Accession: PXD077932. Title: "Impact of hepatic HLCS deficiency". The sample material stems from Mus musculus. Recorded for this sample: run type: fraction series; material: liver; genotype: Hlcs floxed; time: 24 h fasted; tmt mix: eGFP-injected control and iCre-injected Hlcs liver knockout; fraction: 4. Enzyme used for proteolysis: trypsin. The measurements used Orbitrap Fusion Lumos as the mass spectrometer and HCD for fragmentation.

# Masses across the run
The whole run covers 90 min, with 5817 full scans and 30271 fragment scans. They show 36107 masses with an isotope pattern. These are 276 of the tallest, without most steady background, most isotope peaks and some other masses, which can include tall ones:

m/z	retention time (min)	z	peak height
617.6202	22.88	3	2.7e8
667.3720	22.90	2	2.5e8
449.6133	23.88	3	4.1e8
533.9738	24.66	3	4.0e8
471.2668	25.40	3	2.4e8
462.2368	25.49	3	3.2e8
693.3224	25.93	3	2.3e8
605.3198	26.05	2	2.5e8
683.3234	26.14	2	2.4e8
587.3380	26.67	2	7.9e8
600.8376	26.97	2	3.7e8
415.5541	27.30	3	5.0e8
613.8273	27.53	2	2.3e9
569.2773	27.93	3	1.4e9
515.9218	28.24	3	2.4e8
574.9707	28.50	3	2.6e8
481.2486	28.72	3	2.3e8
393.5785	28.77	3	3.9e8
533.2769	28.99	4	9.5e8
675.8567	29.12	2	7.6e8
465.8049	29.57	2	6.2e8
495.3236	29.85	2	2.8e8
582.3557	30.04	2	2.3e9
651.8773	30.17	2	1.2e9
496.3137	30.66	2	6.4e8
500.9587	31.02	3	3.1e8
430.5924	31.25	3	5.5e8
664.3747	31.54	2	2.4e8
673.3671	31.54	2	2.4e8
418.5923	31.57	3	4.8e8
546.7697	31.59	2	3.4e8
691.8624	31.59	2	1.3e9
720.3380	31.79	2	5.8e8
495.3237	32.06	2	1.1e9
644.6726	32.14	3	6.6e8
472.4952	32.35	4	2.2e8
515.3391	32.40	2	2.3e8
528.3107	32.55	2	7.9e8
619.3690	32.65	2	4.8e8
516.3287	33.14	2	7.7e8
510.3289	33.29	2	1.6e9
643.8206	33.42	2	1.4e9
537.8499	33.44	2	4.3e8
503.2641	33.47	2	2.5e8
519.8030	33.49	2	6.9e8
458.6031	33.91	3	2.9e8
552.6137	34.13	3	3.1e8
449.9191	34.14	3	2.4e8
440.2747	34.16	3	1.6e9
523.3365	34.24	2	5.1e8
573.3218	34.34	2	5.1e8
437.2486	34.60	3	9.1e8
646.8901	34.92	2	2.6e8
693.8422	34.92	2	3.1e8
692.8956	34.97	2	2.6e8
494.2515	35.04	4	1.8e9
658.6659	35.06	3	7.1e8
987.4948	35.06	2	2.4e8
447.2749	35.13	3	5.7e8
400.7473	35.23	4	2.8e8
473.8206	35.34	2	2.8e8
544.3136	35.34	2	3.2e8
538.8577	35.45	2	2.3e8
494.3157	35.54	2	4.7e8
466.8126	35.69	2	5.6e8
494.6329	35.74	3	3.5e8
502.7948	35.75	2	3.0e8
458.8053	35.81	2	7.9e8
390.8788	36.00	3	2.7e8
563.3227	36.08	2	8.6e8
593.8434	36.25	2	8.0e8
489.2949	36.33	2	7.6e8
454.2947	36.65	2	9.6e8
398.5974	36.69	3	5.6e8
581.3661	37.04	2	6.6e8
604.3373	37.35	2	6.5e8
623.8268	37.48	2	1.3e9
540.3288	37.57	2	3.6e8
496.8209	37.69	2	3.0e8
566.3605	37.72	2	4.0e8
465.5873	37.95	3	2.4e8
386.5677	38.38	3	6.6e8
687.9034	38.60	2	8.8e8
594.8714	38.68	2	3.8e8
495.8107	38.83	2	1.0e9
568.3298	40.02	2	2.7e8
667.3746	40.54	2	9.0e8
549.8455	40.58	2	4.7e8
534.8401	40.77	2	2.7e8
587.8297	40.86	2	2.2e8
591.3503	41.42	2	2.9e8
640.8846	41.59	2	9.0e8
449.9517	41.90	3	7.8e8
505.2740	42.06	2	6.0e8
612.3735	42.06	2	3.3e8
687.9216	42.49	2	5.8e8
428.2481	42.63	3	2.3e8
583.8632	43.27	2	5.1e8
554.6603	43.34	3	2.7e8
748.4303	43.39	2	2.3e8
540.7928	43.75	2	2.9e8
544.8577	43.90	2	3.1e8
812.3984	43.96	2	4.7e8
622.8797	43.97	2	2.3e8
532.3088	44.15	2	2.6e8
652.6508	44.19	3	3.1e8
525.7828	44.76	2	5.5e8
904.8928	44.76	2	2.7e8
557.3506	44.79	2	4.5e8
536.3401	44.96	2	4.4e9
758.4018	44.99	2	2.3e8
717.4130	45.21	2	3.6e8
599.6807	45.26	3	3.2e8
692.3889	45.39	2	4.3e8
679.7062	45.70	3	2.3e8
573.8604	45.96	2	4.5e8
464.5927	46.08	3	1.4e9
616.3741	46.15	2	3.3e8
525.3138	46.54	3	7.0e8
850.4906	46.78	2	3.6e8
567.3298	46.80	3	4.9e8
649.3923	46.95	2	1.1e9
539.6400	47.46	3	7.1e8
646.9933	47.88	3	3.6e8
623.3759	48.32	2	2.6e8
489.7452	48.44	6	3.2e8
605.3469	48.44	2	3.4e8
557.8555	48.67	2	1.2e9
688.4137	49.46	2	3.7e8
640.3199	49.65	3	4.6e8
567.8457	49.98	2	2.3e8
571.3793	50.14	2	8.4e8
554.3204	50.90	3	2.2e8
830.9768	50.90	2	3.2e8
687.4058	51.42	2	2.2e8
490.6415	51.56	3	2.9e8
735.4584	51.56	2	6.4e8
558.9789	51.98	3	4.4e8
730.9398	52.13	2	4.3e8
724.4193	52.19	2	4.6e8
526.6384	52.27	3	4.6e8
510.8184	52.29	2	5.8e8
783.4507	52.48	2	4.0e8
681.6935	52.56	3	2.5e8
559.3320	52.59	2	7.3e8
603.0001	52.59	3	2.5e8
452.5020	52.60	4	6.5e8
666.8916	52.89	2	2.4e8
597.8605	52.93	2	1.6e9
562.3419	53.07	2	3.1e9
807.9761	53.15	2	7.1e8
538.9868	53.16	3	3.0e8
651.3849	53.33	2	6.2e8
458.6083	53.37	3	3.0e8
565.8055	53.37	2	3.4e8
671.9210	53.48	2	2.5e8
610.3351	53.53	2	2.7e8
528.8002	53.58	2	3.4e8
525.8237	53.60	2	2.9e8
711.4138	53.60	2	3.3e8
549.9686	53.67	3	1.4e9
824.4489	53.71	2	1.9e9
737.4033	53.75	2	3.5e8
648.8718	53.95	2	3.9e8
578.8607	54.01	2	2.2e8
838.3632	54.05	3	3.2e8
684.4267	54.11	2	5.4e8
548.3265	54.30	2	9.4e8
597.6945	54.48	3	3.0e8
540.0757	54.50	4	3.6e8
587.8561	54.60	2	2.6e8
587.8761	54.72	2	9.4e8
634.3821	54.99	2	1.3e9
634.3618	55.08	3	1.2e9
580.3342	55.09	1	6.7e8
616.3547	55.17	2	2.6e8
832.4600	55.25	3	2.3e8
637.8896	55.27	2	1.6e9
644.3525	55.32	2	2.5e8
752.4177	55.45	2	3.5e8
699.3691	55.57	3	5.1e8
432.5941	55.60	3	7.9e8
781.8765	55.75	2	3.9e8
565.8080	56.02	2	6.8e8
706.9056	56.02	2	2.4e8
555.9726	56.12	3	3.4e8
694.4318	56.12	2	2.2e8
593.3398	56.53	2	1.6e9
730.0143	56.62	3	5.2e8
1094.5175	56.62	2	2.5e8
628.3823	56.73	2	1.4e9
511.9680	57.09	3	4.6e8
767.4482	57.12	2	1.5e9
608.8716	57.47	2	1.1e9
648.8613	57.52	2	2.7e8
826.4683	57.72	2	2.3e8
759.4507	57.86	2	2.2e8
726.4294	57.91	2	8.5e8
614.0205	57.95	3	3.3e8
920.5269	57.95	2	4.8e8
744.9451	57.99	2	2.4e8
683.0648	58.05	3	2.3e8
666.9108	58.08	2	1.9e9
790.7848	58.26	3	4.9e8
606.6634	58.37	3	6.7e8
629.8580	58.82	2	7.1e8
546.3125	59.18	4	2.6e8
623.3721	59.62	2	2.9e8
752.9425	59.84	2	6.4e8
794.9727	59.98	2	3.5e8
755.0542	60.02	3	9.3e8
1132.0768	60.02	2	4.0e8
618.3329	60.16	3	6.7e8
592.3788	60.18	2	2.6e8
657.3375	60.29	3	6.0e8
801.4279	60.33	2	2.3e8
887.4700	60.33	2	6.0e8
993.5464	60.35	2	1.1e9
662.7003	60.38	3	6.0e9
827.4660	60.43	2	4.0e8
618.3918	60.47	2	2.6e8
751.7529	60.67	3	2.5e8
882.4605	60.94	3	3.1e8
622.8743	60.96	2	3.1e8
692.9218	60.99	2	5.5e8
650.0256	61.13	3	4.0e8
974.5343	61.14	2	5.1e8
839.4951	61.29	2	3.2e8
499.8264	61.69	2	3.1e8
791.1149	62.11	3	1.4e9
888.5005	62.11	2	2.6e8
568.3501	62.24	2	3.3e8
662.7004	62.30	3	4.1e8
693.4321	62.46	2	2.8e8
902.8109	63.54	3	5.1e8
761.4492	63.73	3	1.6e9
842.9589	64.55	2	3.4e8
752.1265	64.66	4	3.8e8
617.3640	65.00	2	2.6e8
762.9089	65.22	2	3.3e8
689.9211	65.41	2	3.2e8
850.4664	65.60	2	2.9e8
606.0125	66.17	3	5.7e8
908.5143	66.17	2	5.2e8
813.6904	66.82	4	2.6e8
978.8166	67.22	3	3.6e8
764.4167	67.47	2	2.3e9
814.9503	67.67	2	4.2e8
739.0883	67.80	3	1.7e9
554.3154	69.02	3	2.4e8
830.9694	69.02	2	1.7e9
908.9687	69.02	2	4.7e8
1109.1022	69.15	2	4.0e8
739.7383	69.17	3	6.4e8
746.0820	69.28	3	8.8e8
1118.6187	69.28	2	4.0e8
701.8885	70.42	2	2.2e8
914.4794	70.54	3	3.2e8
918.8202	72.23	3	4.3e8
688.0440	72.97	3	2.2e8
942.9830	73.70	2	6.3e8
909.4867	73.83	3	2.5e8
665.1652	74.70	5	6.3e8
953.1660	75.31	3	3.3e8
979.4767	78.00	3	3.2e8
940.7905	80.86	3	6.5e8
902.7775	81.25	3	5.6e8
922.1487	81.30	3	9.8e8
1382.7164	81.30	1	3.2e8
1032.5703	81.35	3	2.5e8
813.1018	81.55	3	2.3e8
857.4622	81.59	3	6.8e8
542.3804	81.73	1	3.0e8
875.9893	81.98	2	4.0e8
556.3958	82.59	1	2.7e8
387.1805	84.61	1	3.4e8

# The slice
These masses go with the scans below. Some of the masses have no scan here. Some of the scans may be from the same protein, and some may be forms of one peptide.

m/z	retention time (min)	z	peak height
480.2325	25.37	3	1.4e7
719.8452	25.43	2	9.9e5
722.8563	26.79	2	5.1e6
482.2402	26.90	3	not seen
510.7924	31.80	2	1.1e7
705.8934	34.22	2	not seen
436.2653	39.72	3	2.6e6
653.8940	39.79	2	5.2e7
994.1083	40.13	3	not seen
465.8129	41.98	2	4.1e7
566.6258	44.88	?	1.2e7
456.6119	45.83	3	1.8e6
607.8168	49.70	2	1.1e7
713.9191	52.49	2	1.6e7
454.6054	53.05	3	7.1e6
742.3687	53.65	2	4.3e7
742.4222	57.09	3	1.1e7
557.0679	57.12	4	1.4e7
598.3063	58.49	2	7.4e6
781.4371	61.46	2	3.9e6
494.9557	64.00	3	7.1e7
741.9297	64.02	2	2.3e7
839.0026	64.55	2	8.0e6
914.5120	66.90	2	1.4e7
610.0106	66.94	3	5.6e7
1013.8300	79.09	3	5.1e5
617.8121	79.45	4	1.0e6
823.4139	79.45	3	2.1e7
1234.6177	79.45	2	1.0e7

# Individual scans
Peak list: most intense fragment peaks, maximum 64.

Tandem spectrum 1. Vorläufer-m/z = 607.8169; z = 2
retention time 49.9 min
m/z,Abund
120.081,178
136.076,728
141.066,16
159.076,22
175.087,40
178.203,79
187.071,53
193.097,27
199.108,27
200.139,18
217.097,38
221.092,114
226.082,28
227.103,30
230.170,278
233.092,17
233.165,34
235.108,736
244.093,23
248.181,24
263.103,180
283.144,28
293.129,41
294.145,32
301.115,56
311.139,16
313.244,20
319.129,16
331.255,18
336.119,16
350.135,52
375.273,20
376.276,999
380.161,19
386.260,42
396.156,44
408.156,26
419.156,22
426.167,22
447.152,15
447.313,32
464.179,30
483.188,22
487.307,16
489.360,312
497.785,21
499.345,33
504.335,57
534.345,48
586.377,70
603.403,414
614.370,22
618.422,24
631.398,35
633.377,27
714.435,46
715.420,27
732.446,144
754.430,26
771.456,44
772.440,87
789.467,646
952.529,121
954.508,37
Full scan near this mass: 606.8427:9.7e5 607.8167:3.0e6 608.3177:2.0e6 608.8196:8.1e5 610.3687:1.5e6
Hits:
1. DFYGENIK(tmt) (confidence 99%)
Labelled peaks:
120.081,immonium F
136.076,immonium Y
159.076,int(GE-CO)
187.071,int(GE)
193.097,int(YG-CO)
221.092,int(YG)
226.082,int(EN-H2O)
230.170,cleaved tag
235.108,a2
244.093,int(EN)
263.103,b2
283.144,int(FY-CO)
301.115,int(GEN)
311.139,int(FY)
350.135,int(YGE)
376.276,y1
408.156,b3-H2O
426.167,b3
464.179,int(YGEN)
483.188,b4
489.360,y2
586.377,y3-NH3
603.403,y3
714.435,y4-H2O
715.420,y4-NH3
732.446,y4
771.456,y5-H2O
772.440,y5-NH3
789.467,y5
952.529,y6

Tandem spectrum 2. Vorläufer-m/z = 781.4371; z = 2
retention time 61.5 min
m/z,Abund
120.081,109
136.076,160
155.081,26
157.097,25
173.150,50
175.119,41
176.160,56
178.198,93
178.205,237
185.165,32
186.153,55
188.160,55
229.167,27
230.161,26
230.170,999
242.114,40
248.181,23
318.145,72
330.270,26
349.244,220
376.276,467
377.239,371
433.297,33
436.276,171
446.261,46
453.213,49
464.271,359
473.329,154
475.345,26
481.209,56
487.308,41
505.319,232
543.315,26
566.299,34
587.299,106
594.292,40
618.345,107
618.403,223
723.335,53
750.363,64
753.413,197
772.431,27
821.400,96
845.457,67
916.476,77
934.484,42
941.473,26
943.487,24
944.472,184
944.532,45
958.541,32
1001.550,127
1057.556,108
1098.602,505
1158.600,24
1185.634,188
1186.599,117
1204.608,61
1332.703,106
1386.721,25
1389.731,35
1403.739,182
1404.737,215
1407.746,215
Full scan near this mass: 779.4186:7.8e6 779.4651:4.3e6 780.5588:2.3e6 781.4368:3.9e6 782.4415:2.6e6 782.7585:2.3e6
Hits:
1. (tmt)-FSPGYYLEK(tmt) (confidence 99%)
Labelled peaks:
120.081,immonium F
136.076,immonium Y
155.081,int(PG)
230.170,cleaved tag
242.114,int(SPG)
318.145,int(PGY)
349.244,a1
376.276,y1
377.239,b1
436.276,a2
446.261,b2-H2O
464.271,b2
481.209,int(PGYY)
487.308,y2-H2O
505.319,y2
543.315,b3-H2O
594.292,int(PGYYL)
618.345,b4
618.403,y3
723.335,int(PGYYLE)
772.431,p-H2O++
916.476,a6
944.472,b6
944.532,y5
1001.550,y6
1057.556,b7
1098.602,y7
1158.600,a8
1185.634,y8
1186.599,b8

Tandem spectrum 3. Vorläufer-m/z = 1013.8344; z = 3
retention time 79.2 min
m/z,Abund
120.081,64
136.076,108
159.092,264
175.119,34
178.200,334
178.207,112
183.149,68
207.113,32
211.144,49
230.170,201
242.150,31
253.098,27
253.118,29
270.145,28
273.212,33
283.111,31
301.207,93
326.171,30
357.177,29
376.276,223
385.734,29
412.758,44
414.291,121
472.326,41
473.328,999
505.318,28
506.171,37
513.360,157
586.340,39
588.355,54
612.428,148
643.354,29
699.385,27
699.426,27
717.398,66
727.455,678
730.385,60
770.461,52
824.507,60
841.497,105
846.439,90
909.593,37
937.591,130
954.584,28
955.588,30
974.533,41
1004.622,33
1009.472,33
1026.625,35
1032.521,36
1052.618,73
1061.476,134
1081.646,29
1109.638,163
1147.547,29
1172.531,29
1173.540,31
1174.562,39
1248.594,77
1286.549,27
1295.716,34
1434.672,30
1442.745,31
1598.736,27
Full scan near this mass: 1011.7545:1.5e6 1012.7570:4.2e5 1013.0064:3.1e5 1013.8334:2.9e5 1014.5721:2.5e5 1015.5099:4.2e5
Hits:
1. (tmt)-AIVVDPLN(deam)GWM(ox)YWTDWEEDPK(tmt) (confidence 98%)
Labelled peaks:
136.076,immonium Y
159.092,immonium W
183.149,int(PL-CO)
211.144,int(PL)
230.170,cleaved tag
273.212,a1
301.207,b1
326.171,int(DPL)
376.276,y1
414.291,b2
473.328,y2
506.171,int(N(deam)GWM(ox))
513.360,b3
588.355,y3
612.428,b4
699.385,y4-H2O
717.398,y4
727.455,b5
824.507,b6
846.439,y5
909.593,a7
937.591,b7
1032.521,y6
1052.618,b8
1081.646,a9
1109.638,b9
1147.547,y7
1248.594,y8
1295.716,b10
1434.672,y9
1442.745,b11

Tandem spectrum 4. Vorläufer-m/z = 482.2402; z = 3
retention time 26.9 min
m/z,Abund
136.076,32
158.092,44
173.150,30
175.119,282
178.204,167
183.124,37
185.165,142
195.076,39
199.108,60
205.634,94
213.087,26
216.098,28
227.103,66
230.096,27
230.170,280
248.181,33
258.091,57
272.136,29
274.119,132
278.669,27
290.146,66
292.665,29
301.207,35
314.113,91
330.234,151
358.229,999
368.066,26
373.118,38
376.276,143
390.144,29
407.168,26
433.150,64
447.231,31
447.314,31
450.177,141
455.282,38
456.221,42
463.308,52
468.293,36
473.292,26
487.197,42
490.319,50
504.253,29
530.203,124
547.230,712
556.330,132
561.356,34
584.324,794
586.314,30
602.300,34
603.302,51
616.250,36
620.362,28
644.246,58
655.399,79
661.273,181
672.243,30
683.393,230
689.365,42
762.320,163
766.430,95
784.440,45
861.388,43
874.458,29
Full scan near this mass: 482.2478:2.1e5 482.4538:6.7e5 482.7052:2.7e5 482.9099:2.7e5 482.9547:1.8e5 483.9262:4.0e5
Hits:
1. (tmt)-QPEVTNPC(cam)DR (confidence 99%)
Labelled peaks:
158.092,y1-NH3
175.119,y1
199.108,int(PE-CO)
216.098,int(TN)
227.103,int(PE)
230.096,int(PC(cam)-CO)
230.170,cleaved tag
258.091,int(PC(cam))
272.136,y2-H2O
274.119,y4++
290.146,y2
330.234,a1
358.229,b1
373.118,int(PC(cam)D)
433.150,y3-NH3
450.177,y3
455.282,b2
530.203,y4-NH3
547.230,y4
556.330,a3
584.324,b3
644.246,y5-NH3
655.399,a4
661.273,y5
683.393,b4
762.320,y6
766.430,b5-H2O
784.440,b5
861.388,y7

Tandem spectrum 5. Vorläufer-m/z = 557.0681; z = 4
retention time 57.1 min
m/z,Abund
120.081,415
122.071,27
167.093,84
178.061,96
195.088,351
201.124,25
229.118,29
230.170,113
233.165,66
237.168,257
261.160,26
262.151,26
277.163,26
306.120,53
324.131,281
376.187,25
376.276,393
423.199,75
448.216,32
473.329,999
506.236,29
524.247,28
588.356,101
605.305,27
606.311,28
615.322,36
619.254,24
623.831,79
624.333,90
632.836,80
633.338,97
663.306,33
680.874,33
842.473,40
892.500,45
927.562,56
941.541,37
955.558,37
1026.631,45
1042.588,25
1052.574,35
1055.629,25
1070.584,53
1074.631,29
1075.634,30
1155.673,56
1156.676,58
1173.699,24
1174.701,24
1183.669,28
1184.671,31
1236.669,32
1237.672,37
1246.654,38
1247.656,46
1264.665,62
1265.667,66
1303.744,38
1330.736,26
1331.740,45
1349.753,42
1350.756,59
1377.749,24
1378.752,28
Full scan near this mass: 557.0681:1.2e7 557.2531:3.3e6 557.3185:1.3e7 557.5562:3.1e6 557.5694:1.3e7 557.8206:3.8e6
Hits:
1. GHEVTVLRPSTSIFLDPK(tmt) (confidence 99%)
Labelled peaks:
120.081,immonium F
167.093,a2
195.088,b2
201.124,int(VT)
229.118,int(EV)
230.170,cleaved tag
233.165,int(IF-CO)
237.168,y2++
261.160,int(IF)
306.120,b3-H2O
324.131,b3
376.187,int(FLD)
376.276,y1
423.199,b4
473.329,y2
506.236,b5-H2O
524.247,b5
588.356,y3
605.305,b6-H2O
623.831,b12-H2O++
624.333,b12-H2O++ M+1
632.836,b12++
633.338,b12++ M+1
892.500,b8
1236.669,a12
1237.672,a12 M+1
1246.654,b12-H2O
1247.656,b12-H2O M+1
1264.665,b12
1265.667,b12 M+1
1349.753,a13
1350.756,a13 M+1
1377.749,b13
1378.752,b13 M+1

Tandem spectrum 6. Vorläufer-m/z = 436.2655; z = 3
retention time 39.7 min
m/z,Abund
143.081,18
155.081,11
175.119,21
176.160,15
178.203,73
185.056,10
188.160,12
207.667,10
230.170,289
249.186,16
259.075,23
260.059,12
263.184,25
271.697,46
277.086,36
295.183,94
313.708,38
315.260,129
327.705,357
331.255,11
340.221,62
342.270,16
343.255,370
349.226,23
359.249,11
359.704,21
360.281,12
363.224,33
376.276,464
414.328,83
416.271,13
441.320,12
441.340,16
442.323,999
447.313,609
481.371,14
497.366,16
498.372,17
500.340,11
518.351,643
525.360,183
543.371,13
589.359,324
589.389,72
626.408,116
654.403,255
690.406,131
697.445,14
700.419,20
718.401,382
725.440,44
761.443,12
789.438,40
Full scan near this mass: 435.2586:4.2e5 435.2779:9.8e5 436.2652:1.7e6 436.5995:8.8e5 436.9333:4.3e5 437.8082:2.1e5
Hits:
1. (tmt)-IVM(ox)EAAAK(tmt) (confidence 99%)
Labelled peaks:
143.081,int(AA)
230.170,cleaved tag
259.075,int(M(ox)E-H2O)
277.086,int(M(ox)E)
315.260,a1
343.255,b1
359.249,y1-NH3
376.276,y1
414.328,a2
442.323,b2
447.313,y2
500.340,y3-H2O
518.351,y3
525.360,b3-CH4SO
589.359,b3
589.389,y4
654.403,b4-CH4SO
690.406,a4
700.419,y5-H2O
718.401,b4
725.440,b5-CH4SO
761.443,a5
789.438,b5

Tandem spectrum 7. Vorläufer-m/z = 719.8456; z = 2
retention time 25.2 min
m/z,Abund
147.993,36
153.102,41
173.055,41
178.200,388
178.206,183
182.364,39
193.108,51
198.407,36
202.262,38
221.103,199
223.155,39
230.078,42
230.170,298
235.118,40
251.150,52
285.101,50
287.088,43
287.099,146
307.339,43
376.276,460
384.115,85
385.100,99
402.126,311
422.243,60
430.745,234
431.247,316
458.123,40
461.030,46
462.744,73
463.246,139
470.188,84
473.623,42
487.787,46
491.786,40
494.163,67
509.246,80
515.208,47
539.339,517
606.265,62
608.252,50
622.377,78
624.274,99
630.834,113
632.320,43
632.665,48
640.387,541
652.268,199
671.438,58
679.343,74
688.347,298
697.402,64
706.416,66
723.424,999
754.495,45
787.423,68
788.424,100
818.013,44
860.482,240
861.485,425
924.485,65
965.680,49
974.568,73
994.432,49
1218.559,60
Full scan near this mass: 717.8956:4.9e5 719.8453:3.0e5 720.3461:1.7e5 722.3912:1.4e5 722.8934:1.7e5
Hits:
1. DGNDLHM(ox)TYK(tmt) (confidence 99%)
Labelled peaks:
173.055,b2
230.170,cleaved tag
287.099,b3
376.276,y1
384.115,b4-H2O
385.100,b4-NH3
402.126,b4
430.745,y5-CH4SO++
462.744,y5++
515.208,b5
539.339,y2
622.377,y3-H2O
624.274,a6
640.387,y3
652.268,b6
723.424,y4-CH4SO
787.423,y4
860.482,y5-CH4SO
924.485,y5

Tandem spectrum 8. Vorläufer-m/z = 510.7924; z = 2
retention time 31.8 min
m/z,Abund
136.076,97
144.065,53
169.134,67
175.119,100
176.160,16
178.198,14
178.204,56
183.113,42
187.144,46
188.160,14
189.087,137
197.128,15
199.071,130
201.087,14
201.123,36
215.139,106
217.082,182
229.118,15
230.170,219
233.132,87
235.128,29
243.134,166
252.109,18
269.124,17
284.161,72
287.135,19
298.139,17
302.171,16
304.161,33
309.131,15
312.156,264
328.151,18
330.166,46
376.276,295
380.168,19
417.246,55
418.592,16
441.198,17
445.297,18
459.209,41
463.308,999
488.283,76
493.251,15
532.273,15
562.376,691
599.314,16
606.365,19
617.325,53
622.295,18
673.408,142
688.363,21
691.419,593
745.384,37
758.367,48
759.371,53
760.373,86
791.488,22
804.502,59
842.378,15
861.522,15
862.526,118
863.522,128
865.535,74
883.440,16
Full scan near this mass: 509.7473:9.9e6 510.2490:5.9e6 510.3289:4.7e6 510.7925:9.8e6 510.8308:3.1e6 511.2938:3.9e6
Hits:
1. DTIEVSK(tmt) (confidence 98%)
Labelled peaks:
187.144,int(TI-CO)
189.087,a2
197.128,int(TI-H2O)
199.071,b2-H2O
201.123,int(EV-CO)
215.139,int(TI)
217.082,b2
229.118,int(EV)
230.170,cleaved tag
243.134,int(IE)
302.171,a3
312.156,b3-H2O
330.166,b3
376.276,y1
441.198,b4-H2O
445.297,y2-H2O
459.209,b4
463.308,y2
562.376,y3
673.408,y4-H2O
691.419,y4
804.502,y5

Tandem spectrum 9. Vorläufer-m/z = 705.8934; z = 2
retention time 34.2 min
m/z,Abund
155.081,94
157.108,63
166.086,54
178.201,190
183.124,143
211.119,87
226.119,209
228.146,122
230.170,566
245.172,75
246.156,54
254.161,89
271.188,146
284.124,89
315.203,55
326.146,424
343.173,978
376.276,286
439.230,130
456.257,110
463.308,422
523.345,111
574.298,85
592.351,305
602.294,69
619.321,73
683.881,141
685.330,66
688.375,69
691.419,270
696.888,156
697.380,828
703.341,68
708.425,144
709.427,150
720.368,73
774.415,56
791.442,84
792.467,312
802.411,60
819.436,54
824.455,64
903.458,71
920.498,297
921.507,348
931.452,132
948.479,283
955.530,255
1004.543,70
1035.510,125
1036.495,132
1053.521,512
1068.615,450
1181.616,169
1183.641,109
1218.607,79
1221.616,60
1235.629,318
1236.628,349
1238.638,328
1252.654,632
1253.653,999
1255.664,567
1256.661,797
Hits:
1. RADLYTVESK(tmt) (confidence 99%)
Labelled peaks:
211.119,b2-NH3
228.146,b2
230.170,cleaved tag
326.146,b3-NH3
343.173,b3
376.276,y1
439.230,b4-NH3
456.257,b4
463.308,y2
592.351,y3
602.294,b5-NH3
619.321,b5
691.419,y4
696.888,p-H2O++
697.380,p-NH3++
703.341,b6-NH3
720.368,b6
791.442,a7
792.467,y5
802.411,b7-NH3
819.436,b7
931.452,b8-NH3
948.479,b8
955.530,y6
1035.510,b9
1068.615,y7
1183.641,y8

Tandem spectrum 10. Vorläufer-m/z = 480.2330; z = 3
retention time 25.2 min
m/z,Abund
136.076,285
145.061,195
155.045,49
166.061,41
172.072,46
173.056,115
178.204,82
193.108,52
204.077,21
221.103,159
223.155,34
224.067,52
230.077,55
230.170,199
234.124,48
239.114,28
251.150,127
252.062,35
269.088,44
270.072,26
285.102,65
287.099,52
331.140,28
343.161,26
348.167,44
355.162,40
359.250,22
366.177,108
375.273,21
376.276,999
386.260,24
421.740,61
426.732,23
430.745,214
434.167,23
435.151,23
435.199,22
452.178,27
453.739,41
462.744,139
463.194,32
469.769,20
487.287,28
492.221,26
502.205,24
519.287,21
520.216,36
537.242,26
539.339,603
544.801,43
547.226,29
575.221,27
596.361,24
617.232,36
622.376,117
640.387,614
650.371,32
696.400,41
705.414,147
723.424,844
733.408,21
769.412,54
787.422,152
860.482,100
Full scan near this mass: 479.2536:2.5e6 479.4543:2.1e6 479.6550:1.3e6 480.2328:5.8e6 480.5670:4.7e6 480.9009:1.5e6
The same neutral mass as scan 7, at another charge and at about the same time. Shared peaks include scan 7's b2, b3, y1, y2, y3, y4 and y5++.
Hits:
1. DGNDLHM(ox)TYK(tmt) (confidence 99%)
Labelled peaks:
136.076,immonium Y
145.061,a2
155.045,b2-H2O
172.072,int(GN)
173.056,b2
223.155,int(LH-CO)
230.077,int(ND)
230.170,cleaved tag
251.150,int(LH)
269.088,b3-H2O
270.072,b3-NH3
285.102,int(HM(ox))
287.099,b3
343.161,int(NDL)
359.250,y1-NH3
366.177,int(DLH)
376.276,y1
430.745,y5-CH4SO++
453.739,y5-H2O++
462.744,y5++
487.287,y6-CH4SO++
519.287,y6++
539.339,y2
622.376,y3-H2O
640.387,y3
723.424,y4-CH4SO
769.412,y4-H2O
787.422,y4
860.482,y5-CH4SO

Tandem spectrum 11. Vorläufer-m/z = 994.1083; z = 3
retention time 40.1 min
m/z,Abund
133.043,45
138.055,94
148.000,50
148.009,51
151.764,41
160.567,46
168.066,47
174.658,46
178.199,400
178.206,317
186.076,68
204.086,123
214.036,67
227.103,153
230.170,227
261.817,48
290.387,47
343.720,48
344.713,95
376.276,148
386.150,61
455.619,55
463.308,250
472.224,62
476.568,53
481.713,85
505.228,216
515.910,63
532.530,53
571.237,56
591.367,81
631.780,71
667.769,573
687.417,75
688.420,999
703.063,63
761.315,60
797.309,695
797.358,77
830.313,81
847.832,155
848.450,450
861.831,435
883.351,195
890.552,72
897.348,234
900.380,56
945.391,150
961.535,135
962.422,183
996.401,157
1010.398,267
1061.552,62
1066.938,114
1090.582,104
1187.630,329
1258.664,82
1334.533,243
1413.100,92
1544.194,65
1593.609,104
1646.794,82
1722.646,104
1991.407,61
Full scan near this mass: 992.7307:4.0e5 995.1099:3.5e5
Hits:
1. (tmt)-C(cam)DGERDC(cam)PDGSDEAPEIC(cam)PQSK(tmt) (confidence 99%)
Labelled peaks:
133.043,immonium C(cam)
227.103,int(PE)
230.170,cleaved tag
344.713,y4++
376.276,y1
386.150,int(C(cam)PQ)
463.308,y2
481.713,b6++
505.228,b2
591.367,y3
667.769,b9++
688.420,y4
797.309,b12++
848.450,y5
861.831,b13++
897.348,b14++
945.391,b6-NH3
961.535,y6
962.422,b6
1010.398,b16++
1066.938,b17++
1090.582,y7
1187.630,y8
1258.664,y9
1334.533,b9
1593.609,b12
1646.794,y13
1722.646,b13

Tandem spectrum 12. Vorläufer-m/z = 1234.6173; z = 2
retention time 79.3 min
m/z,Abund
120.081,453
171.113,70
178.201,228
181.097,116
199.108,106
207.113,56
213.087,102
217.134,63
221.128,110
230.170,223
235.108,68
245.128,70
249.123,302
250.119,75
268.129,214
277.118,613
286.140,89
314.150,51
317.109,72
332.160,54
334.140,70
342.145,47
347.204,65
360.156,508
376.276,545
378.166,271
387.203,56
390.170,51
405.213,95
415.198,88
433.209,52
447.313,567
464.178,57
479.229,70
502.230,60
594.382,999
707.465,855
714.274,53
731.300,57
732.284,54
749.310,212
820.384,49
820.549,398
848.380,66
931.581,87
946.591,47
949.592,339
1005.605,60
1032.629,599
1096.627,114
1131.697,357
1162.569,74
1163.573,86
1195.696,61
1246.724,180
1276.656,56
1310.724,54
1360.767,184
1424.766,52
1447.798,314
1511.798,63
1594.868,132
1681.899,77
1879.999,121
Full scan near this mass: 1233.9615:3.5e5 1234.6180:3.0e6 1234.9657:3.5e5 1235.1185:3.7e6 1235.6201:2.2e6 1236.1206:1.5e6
Hits:
1. FETFPTSFSNDVM(ox)EIIFAK(tmt) (confidence 99%)
Labelled peaks:
120.081,immonium F
171.113,int(PT-CO)
181.097,int(PT-H2O)
199.108,int(PT)
207.113,int(SF-CO)
217.134,int(FP-CO)
230.170,cleaved tag
235.108,int(SF)
245.128,int(FP)
249.123,a2
268.129,int(PTS-H2O)
277.118,b2
286.140,int(PTS)
317.109,int(SND)
360.156,b3-H2O
376.276,y1
378.166,b3
390.170,int(M(ox)EI)
433.209,int(FPTS)
447.313,y2
464.178,int(FSND)
594.382,y3
707.465,y4
820.549,y5
931.581,y6-H2O
949.592,y6
1032.629,y7-CH4SO
1096.627,y7
1131.697,y8-CH4SO
1195.696,y8
1246.724,y9-CH4SO
1310.724,y9
1360.767,y10-CH4SO
1424.766,y10
1447.798,y11-CH4SO
1511.798,y11
1594.868,y12-CH4SO
1681.899,y13-CH4SO
1879.999,y15-CH4SO

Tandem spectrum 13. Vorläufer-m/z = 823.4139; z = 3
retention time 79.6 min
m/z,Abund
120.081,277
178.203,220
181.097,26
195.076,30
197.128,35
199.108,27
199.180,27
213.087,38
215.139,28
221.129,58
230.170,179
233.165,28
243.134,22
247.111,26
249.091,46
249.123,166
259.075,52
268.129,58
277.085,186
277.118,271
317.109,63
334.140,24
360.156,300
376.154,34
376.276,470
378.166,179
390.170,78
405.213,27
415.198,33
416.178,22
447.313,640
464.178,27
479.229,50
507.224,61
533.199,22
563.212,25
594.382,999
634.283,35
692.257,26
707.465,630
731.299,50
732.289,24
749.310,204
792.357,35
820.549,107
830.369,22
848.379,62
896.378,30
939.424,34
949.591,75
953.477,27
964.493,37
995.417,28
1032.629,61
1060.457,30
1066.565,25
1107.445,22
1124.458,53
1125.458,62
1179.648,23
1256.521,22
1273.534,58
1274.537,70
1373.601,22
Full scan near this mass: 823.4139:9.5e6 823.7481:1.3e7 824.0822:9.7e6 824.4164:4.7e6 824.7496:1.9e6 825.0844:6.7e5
Same neutral mass as scan 12, at another charge and at about the same time. Recurring here: that scan's b2, b3, y1, y2, y3, y4, y5 and y6.
Hits:
1. FETFPTSFSNDVM(ox)EIIFAK(tmt) (confidence 99%)
Labelled peaks:
120.081,immonium F
181.097,int(PT-H2O)
199.108,int(PT)
215.139,int(EI-CO)
230.170,cleaved tag
243.134,int(EI)
247.111,int(VM(ox))
249.091,int(M(ox)E-CO)
249.123,a2
259.075,int(M(ox)E-H2O)
277.085,int(M(ox)E)
277.118,b2
317.109,int(SND)
360.156,b3-H2O
376.154,int(VM(ox)E)
376.276,y1
378.166,b3
390.170,int(M(ox)EI)
416.178,int(SNDV)
447.313,y2
464.178,int(FSND)
507.224,b4-H2O
594.382,y3
634.283,int(PTSFSN)
707.465,y4
792.357,b7-H2O
820.549,y5
939.424,b8-H2O
949.591,y6
1032.629,y7-CH4SO
1256.521,b11-NH3
1273.534,b11
1274.537,b11 M+1

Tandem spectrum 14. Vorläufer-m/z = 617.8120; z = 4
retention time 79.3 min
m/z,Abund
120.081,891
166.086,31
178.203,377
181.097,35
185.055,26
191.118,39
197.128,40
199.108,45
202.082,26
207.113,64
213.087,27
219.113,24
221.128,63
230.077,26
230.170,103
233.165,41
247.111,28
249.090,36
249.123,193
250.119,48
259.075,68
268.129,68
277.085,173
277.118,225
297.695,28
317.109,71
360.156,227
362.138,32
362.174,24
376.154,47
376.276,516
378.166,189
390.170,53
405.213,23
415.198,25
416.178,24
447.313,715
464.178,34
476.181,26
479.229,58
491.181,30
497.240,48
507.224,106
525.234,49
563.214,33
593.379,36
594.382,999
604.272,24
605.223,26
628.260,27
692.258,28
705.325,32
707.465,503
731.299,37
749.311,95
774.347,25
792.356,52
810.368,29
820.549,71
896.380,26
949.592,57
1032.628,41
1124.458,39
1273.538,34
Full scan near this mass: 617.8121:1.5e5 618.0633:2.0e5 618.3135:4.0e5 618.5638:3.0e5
The same neutral mass as scan 13, in a different charge state and at about the same time. Recurring here: scan 13's b3, b11, y1, y2, y3, y4, y5 and y6.
Hits:
1. FETFPTSFSNDVM(ox)EIIFAK(tmt) (confidence 99%)
Labelled peaks:
120.081,immonium F
181.097,int(PT-H2O)
191.118,int(FA-CO)
199.108,int(PT)
202.082,int(SN)
219.113,int(FA)
230.077,int(ND)
230.170,cleaved tag
247.111,int(VM(ox))
249.090,int(M(ox)E-CO)
249.123,a2
259.075,int(M(ox)E-H2O)
277.085,int(M(ox)E)
277.118,b2
297.695,y3++
317.109,int(SND)
360.156,b3-H2O
362.138,int(DVM(ox))
376.154,int(VM(ox)E)
376.276,y1
378.166,b3
390.170,int(M(ox)EI)
416.178,int(SNDV)
447.313,y2
464.178,int(FSND)
476.181,int(NDVM(ox))
491.181,int(DVM(ox)E)
497.240,a4
507.224,b4-H2O
525.234,b4
594.382,y3
604.272,b5-H2O
705.325,b6-H2O
707.465,y4
792.356,b7-H2O
810.368,b7
820.549,y5
949.592,y6
1032.628,y7-CH4SO
1273.538,b11

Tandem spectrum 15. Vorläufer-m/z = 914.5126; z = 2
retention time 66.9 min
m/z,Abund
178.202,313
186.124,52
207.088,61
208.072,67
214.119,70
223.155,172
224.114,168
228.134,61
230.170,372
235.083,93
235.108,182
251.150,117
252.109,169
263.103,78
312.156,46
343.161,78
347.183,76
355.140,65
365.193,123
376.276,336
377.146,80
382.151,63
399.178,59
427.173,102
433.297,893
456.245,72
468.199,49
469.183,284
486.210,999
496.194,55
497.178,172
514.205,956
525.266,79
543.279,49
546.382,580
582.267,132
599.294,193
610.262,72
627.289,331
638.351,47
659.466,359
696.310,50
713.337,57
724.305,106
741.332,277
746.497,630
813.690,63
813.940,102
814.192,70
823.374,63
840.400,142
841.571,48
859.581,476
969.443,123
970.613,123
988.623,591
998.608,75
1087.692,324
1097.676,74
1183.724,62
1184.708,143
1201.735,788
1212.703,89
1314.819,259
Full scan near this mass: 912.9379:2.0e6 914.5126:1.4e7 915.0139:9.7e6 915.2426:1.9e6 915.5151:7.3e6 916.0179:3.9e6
Hits:
1. DFNHINVELSLLGK(tmt) (confidence 99%)
Labelled peaks:
186.124,int(NV-CO)
214.119,int(NV)
223.155,int(HI-CO)
224.114,int(NH-CO)
228.134,int(IN)
230.170,cleaved tag
235.108,a2
251.150,int(HI)
252.109,int(NH)
263.103,b2
343.161,int(NVE)
365.193,int(NHI)
376.276,y1
377.146,b3
399.178,int(FNH)
433.297,y2
456.245,int(INVE)
486.210,a4
496.194,b4-H2O
497.178,b4-NH3
514.205,b4
546.382,y3
599.294,a5
610.262,b5-NH3
627.289,b5
659.466,y4
713.337,a6
724.305,b6-NH3
741.332,b6
746.497,y5
823.374,b7-NH3
840.400,b7
841.571,y6-H2O
859.581,y6
969.443,b8
970.613,y7-H2O
988.623,y7
1087.692,y8
1183.724,y9-H2O
1184.708,y9-NH3
1201.735,y9
1314.819,y10

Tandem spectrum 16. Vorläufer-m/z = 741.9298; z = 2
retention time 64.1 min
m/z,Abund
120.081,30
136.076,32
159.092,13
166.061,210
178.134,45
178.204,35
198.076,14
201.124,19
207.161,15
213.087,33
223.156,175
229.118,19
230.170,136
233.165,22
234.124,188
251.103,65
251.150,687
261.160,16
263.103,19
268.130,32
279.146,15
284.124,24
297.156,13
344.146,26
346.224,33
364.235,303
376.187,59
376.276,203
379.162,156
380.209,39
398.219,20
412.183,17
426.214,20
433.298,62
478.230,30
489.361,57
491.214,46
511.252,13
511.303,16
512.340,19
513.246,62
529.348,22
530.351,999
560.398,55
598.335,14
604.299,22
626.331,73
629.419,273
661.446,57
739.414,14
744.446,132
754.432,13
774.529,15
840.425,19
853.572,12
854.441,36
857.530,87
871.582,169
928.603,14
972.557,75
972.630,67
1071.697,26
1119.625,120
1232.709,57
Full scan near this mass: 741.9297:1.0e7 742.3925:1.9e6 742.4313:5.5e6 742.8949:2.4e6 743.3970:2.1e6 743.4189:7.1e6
Hits:
1. IHLFDIDVPGK(tmt) (confidence 99%)
Labelled peaks:
120.081,immonium F
201.124,int(DI-CO)
223.156,a2
229.118,int(DI)
230.170,cleaved tag
233.165,int(LF-CO)
251.150,b2
261.160,int(LF)
263.103,int(FD)
344.146,int(DID)
346.224,b3-H2O
364.235,b3
376.187,int(LFD)
376.276,y1
398.219,int(HLF)
433.298,y2
491.214,int(FDID)
511.303,b4
512.340,y3-H2O
513.246,int(HLFD)
530.351,y3
598.335,a5
626.331,b5
629.419,y4
739.414,b6
744.446,y5
854.441,b7
857.530,y6
972.557,y7
1119.625,y8
1232.709,y9

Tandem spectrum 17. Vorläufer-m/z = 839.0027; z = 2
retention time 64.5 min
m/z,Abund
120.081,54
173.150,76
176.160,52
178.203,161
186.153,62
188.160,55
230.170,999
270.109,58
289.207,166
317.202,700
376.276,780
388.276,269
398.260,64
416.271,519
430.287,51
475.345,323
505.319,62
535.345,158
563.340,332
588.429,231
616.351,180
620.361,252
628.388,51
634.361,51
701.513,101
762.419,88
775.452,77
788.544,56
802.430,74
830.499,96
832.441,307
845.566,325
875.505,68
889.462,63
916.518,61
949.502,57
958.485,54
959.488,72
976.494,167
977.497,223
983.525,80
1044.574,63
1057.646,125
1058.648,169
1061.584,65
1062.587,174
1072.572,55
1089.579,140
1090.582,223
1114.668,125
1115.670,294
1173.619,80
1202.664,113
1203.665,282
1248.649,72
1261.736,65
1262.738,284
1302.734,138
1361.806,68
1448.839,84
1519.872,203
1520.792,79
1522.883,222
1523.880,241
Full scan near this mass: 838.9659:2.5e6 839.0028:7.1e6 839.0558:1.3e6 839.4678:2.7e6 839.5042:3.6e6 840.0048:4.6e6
Hits:
1. (tmt)-SVFGPDGSLLVK(tmt) (confidence 99%)
Labelled peaks:
120.081,immonium F
230.170,cleaved tag
270.109,int(GPD)
289.207,a1
317.202,b1
376.276,y1
388.276,a2
398.260,b2-H2O
416.271,b2
475.345,y2
535.345,a3
563.340,b3
588.429,y3
620.361,b4
701.513,y4
788.544,y5
832.441,b6
845.566,y6
889.462,b7
958.485,b8-H2O
976.494,b8
1057.646,y8
1061.584,a9
1089.579,b9
1114.668,y9
1202.664,b10
1261.736,y10

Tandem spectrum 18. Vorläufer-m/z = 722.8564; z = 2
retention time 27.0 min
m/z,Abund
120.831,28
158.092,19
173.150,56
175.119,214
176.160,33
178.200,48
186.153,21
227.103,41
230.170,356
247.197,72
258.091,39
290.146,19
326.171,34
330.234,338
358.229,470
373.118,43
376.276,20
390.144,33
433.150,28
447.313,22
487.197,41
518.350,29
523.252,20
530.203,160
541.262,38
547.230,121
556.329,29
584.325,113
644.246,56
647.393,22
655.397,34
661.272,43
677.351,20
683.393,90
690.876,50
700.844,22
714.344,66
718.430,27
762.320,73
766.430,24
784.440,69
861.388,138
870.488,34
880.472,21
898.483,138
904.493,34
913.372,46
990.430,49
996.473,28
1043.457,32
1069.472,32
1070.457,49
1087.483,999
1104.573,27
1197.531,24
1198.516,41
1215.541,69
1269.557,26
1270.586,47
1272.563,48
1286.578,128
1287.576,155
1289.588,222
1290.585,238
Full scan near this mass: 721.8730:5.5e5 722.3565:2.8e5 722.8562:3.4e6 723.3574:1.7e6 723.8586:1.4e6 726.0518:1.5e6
Same neutral mass as scan 4, at another charge and at about the same time. Recurring here: scan 4's b4, b5, y1, y2, y4, y5, y6 and y7.
Hits:
1. (tmt)-QPEVTNPC(cam)DR (confidence 99%)
Labelled peaks:
158.092,y1-NH3
175.119,y1
227.103,int(PE)
230.170,cleaved tag
258.091,int(PC(cam))
290.146,y2
326.171,int(PEV)
330.234,a1
358.229,b1
373.118,int(PC(cam)D)
433.150,y3-NH3
530.203,y4-NH3
541.262,int(PEVTN)
547.230,y4
556.329,a3
584.325,b3
644.246,y5-NH3
655.397,a4
661.272,y5
683.393,b4
714.344,p-NH3++
762.320,y6
766.430,b5-H2O
784.440,b5
861.388,y7
870.488,a6
880.472,b6-H2O
898.483,b6
990.430,y8
1069.472,y9-H2O
1070.457,y9-NH3
1087.483,y9
1270.586,b9

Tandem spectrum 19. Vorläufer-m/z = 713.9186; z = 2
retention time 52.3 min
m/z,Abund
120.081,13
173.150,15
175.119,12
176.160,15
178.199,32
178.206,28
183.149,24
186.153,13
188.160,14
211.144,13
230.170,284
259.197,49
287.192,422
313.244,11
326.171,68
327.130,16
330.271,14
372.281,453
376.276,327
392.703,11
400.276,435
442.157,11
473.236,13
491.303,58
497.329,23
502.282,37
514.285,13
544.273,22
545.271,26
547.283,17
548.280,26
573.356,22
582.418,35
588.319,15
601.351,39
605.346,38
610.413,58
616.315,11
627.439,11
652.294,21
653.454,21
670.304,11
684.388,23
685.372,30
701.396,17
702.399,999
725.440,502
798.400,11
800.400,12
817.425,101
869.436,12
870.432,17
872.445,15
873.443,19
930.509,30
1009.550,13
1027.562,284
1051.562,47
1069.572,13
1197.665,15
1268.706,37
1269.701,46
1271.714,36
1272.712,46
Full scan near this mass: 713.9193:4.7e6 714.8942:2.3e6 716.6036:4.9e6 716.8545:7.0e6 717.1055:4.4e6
Hits:
1. (tmt)-GIPLDPNDK(tmt) (confidence 99%)
Labelled peaks:
183.149,int(IP-CO)
211.144,int(IP)
230.170,cleaved tag
259.197,a1
287.192,b1
326.171,int(PLD)
327.130,int(DPN)
372.281,a2
376.276,y1
400.276,b2
442.157,int(DPND)
491.303,y2
497.329,b3
514.285,y7++
582.418,a4
588.319,y3-NH3
605.346,y3
610.413,b4
652.294,int(PLDPND)
684.388,y4-H2O
685.372,y4-NH3
702.399,y4
725.440,b5
800.400,y5-NH3
817.425,y5
930.509,y6
1009.550,y7-H2O
1027.562,y7
1051.562,b8

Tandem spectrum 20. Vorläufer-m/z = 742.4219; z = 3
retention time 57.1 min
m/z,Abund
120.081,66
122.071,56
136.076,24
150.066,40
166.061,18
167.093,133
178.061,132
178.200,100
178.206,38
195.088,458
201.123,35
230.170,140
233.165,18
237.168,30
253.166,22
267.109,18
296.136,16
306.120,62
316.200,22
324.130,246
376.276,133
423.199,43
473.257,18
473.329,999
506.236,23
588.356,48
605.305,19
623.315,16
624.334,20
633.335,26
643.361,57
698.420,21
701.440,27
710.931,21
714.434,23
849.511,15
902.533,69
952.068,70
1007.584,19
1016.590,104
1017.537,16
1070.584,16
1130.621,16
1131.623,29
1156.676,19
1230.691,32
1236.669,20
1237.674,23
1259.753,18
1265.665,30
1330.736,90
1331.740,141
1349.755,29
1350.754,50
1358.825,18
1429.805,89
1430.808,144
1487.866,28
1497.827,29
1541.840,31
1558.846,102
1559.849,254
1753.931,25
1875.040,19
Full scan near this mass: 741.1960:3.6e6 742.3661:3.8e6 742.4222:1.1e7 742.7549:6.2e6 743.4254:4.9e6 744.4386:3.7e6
The same neutral mass as scan 5, at another charge and at about the same time. The peaks in common include scan 5's b2, b3, b4, y1, y2, y2++ and y3.
Hits:
1. GHEVTVLRPSTSIFLDPK(tmt) (confidence 90%)
Labelled peaks:
120.081,immonium F
167.093,a2
195.088,b2
201.123,int(VT)
230.170,cleaved tag
237.168,y2++
267.109,int(HE)
296.136,a3
306.120,b3-H2O
324.130,b3
376.276,y1
423.199,b4
473.329,y2
506.236,b5-H2O
588.356,y3
605.305,b6-H2O
623.315,b6
701.440,y4
1007.584,y16-NH3++

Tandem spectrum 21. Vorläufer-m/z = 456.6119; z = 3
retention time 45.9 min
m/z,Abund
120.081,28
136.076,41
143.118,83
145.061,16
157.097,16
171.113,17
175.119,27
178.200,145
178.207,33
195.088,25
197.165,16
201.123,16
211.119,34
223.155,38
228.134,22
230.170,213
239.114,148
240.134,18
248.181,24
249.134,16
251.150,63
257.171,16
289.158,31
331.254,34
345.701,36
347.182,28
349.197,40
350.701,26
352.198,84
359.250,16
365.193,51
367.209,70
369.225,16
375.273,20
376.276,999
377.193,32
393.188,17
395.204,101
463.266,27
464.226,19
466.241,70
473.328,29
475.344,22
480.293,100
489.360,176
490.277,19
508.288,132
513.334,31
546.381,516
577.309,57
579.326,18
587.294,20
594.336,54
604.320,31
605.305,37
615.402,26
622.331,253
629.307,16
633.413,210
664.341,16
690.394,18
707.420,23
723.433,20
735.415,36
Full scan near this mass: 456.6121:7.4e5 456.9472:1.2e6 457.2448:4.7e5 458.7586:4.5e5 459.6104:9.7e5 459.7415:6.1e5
Hits:
1. GVTHLNISGLK(tmt) (confidence 99%)
Labelled peaks:
143.118,int(GL-CO)
145.061,int(SG)
157.097,b2
171.113,int(GL)
201.123,int(VT)
211.119,int(TH-CO)
223.155,int(HL-CO)
228.134,int(LN)
230.170,cleaved tag
239.114,int(TH)
240.134,b3-H2O
251.150,int(HL)
352.198,int(THL)
359.250,y1-NH3
365.193,int(HLN)
367.209,a4
376.276,y1
377.193,b4-H2O
395.204,b4
466.241,int(THLN)
480.293,a5
489.360,y2
490.277,b5-H2O
508.288,b5
546.381,y3
594.336,a6
604.320,b6-H2O
605.305,b6-NH3
615.402,y4-H2O
622.331,b6
633.413,y4
707.420,a7
735.415,b7

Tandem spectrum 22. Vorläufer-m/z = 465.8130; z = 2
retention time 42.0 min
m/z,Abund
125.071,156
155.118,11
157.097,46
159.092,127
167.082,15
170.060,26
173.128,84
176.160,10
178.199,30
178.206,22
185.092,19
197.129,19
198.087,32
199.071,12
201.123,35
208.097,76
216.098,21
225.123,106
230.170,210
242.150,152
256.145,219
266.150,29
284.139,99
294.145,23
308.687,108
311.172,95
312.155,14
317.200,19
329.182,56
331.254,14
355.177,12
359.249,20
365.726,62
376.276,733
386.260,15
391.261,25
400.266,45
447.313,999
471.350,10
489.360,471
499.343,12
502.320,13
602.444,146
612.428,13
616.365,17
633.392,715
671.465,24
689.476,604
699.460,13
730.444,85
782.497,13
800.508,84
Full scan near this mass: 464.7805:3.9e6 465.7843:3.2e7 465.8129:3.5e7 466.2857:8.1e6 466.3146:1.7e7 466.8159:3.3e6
Hits:
1. AGSLILK(tmt) (confidence 95%)
Labelled peaks:
198.087,b3-H2O
216.098,b3
230.170,cleaved tag
311.172,b4-H2O
329.182,b4
359.249,y1-NH3
376.276,y1
471.350,y2-H2O
489.360,y2
602.444,y3

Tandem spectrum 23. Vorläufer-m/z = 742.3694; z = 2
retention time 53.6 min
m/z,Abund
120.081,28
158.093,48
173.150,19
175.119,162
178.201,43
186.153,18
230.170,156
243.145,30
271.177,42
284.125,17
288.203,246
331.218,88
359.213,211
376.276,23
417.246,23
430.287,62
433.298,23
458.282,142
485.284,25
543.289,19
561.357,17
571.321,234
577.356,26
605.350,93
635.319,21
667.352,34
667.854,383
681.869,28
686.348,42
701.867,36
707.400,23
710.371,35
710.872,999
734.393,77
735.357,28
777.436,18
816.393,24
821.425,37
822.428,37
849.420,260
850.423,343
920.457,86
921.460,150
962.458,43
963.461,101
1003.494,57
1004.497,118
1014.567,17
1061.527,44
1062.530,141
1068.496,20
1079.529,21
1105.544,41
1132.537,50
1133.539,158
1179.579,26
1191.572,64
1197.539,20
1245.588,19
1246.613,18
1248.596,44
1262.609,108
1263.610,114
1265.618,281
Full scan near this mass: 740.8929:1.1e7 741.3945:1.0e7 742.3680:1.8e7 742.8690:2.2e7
Hits:
1. (tmt)-EVFEDAM(ox)EIR (confidence 99%)
Labelled peaks:
120.081,immonium F
158.093,y1-NH3
175.119,y1
230.170,cleaved tag
271.177,y2-NH3
288.203,y2
331.218,a1
359.213,b1
417.246,y3
430.287,a2
458.282,b2
571.321,y5-CH4SO
577.356,a3
605.350,b3
635.319,y5
686.348,y6-CH4SO
710.371,p-CH4SO++
734.393,b4
821.425,a5
822.428,a5 M+1
849.420,b5
920.457,b6
962.458,y8-CH4SO
1003.494,b7-CH4SO
1061.527,y9-CH4SO
1132.537,b8-CH4SO

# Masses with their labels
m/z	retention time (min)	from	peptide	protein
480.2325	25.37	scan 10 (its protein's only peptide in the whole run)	DGNDLHM(ox)TYK(tmt)	Dnaja2 (rests on one peptide)
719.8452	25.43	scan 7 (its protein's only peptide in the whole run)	DGNDLHM(ox)TYK(tmt)	Dnaja2 (rests on one peptide)
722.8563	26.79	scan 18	(tmt)-QPEVTNPC(cam)DR	Lrp1
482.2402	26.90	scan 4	(tmt)-QPEVTNPC(cam)DR	Lrp1
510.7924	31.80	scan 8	DTIEVSK(tmt)	Lrp1
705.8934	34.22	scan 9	RADLYTVESK(tmt)	Nit2
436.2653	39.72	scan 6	(tmt)-IVM(ox)EAAAK(tmt)	Aldh3a2
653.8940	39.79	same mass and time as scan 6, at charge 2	(tmt)-IVM(ox)EAAAK(tmt)	Aldh3a2
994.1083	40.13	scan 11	(tmt)-C(cam)DGERDC(cam)PDGSDEAPEIC(cam)PQSK(tmt)	Lrp1
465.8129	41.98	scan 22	AGSLILK(tmt)	Camsap2
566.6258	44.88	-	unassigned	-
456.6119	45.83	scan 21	GVTHLNISGLK(tmt)	Lrp1
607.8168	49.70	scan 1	DFYGENIK(tmt)	Aldh3a2
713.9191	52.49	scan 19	(tmt)-GIPLDPNDK(tmt)	Lrp1
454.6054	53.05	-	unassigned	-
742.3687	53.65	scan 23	(tmt)-EVFEDAM(ox)EIR	Ncl
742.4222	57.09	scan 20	GHEVTVLRPSTSIFLDPK(tmt)	Ugt2b36
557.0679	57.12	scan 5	GHEVTVLRPSTSIFLDPK(tmt)	Ugt2b36
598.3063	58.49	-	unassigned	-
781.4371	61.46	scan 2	(tmt)-FSPGYYLEK(tmt)	Ugt2b36
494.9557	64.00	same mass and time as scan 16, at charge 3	IHLFDIDVPGK(tmt)	Nit2
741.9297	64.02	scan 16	IHLFDIDVPGK(tmt)	Nit2
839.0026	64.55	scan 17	(tmt)-SVFGPDGSLLVK(tmt)	Nit2
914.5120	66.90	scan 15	DFNHINVELSLLGK(tmt)	Rpl9
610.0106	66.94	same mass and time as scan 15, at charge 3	DFNHINVELSLLGK(tmt)	Rpl9
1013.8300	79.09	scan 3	(tmt)-AIVVDPLN(deam)GWM(ox)YWTDWEEDPK(tmt)	Lrp1
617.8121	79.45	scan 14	FETFPTSFSNDVM(ox)EIIFAK(tmt)	Ugt2b36
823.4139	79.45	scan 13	FETFPTSFSNDVM(ox)EIIFAK(tmt)	Ugt2b36
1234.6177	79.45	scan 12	FETFPTSFSNDVM(ox)EIIFAK(tmt)	Ugt2b36

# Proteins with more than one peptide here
- Scans 1 and 6: 2 peptides of Aldehyde dehydrogenase family 3 member A2 (Aldh3a2, P47740). These scans cover residues 192-199 and 267-274 of its 484 residues.
- Scans 2, 5, 12, 13, 14 and 20: 3 peptides of UDP-glucuronosyltransferase (Ugt2b36, Q3UEP4). These scans cover residues 50-67, 74-92 and 175-183 of its 530 residues.
- Scans 3, 4, 8, 11, 18, 19 and 21: 6 peptides of Prolow-density lipoprotein receptor-related protein 1 (Lrp1, Q91ZX7). These scans cover residues 48-69, 653-673, 1904-1912, 3125-3131, 3949-3959 and 4145-4154 of its 4545 residues.
- Scans 9, 16 and 17: 3 peptides of Omega-amidase NIT2 (Nit2, Q9JHW2). These scans cover residues 98-109, 113-123 and 265-274 of its 276 residues.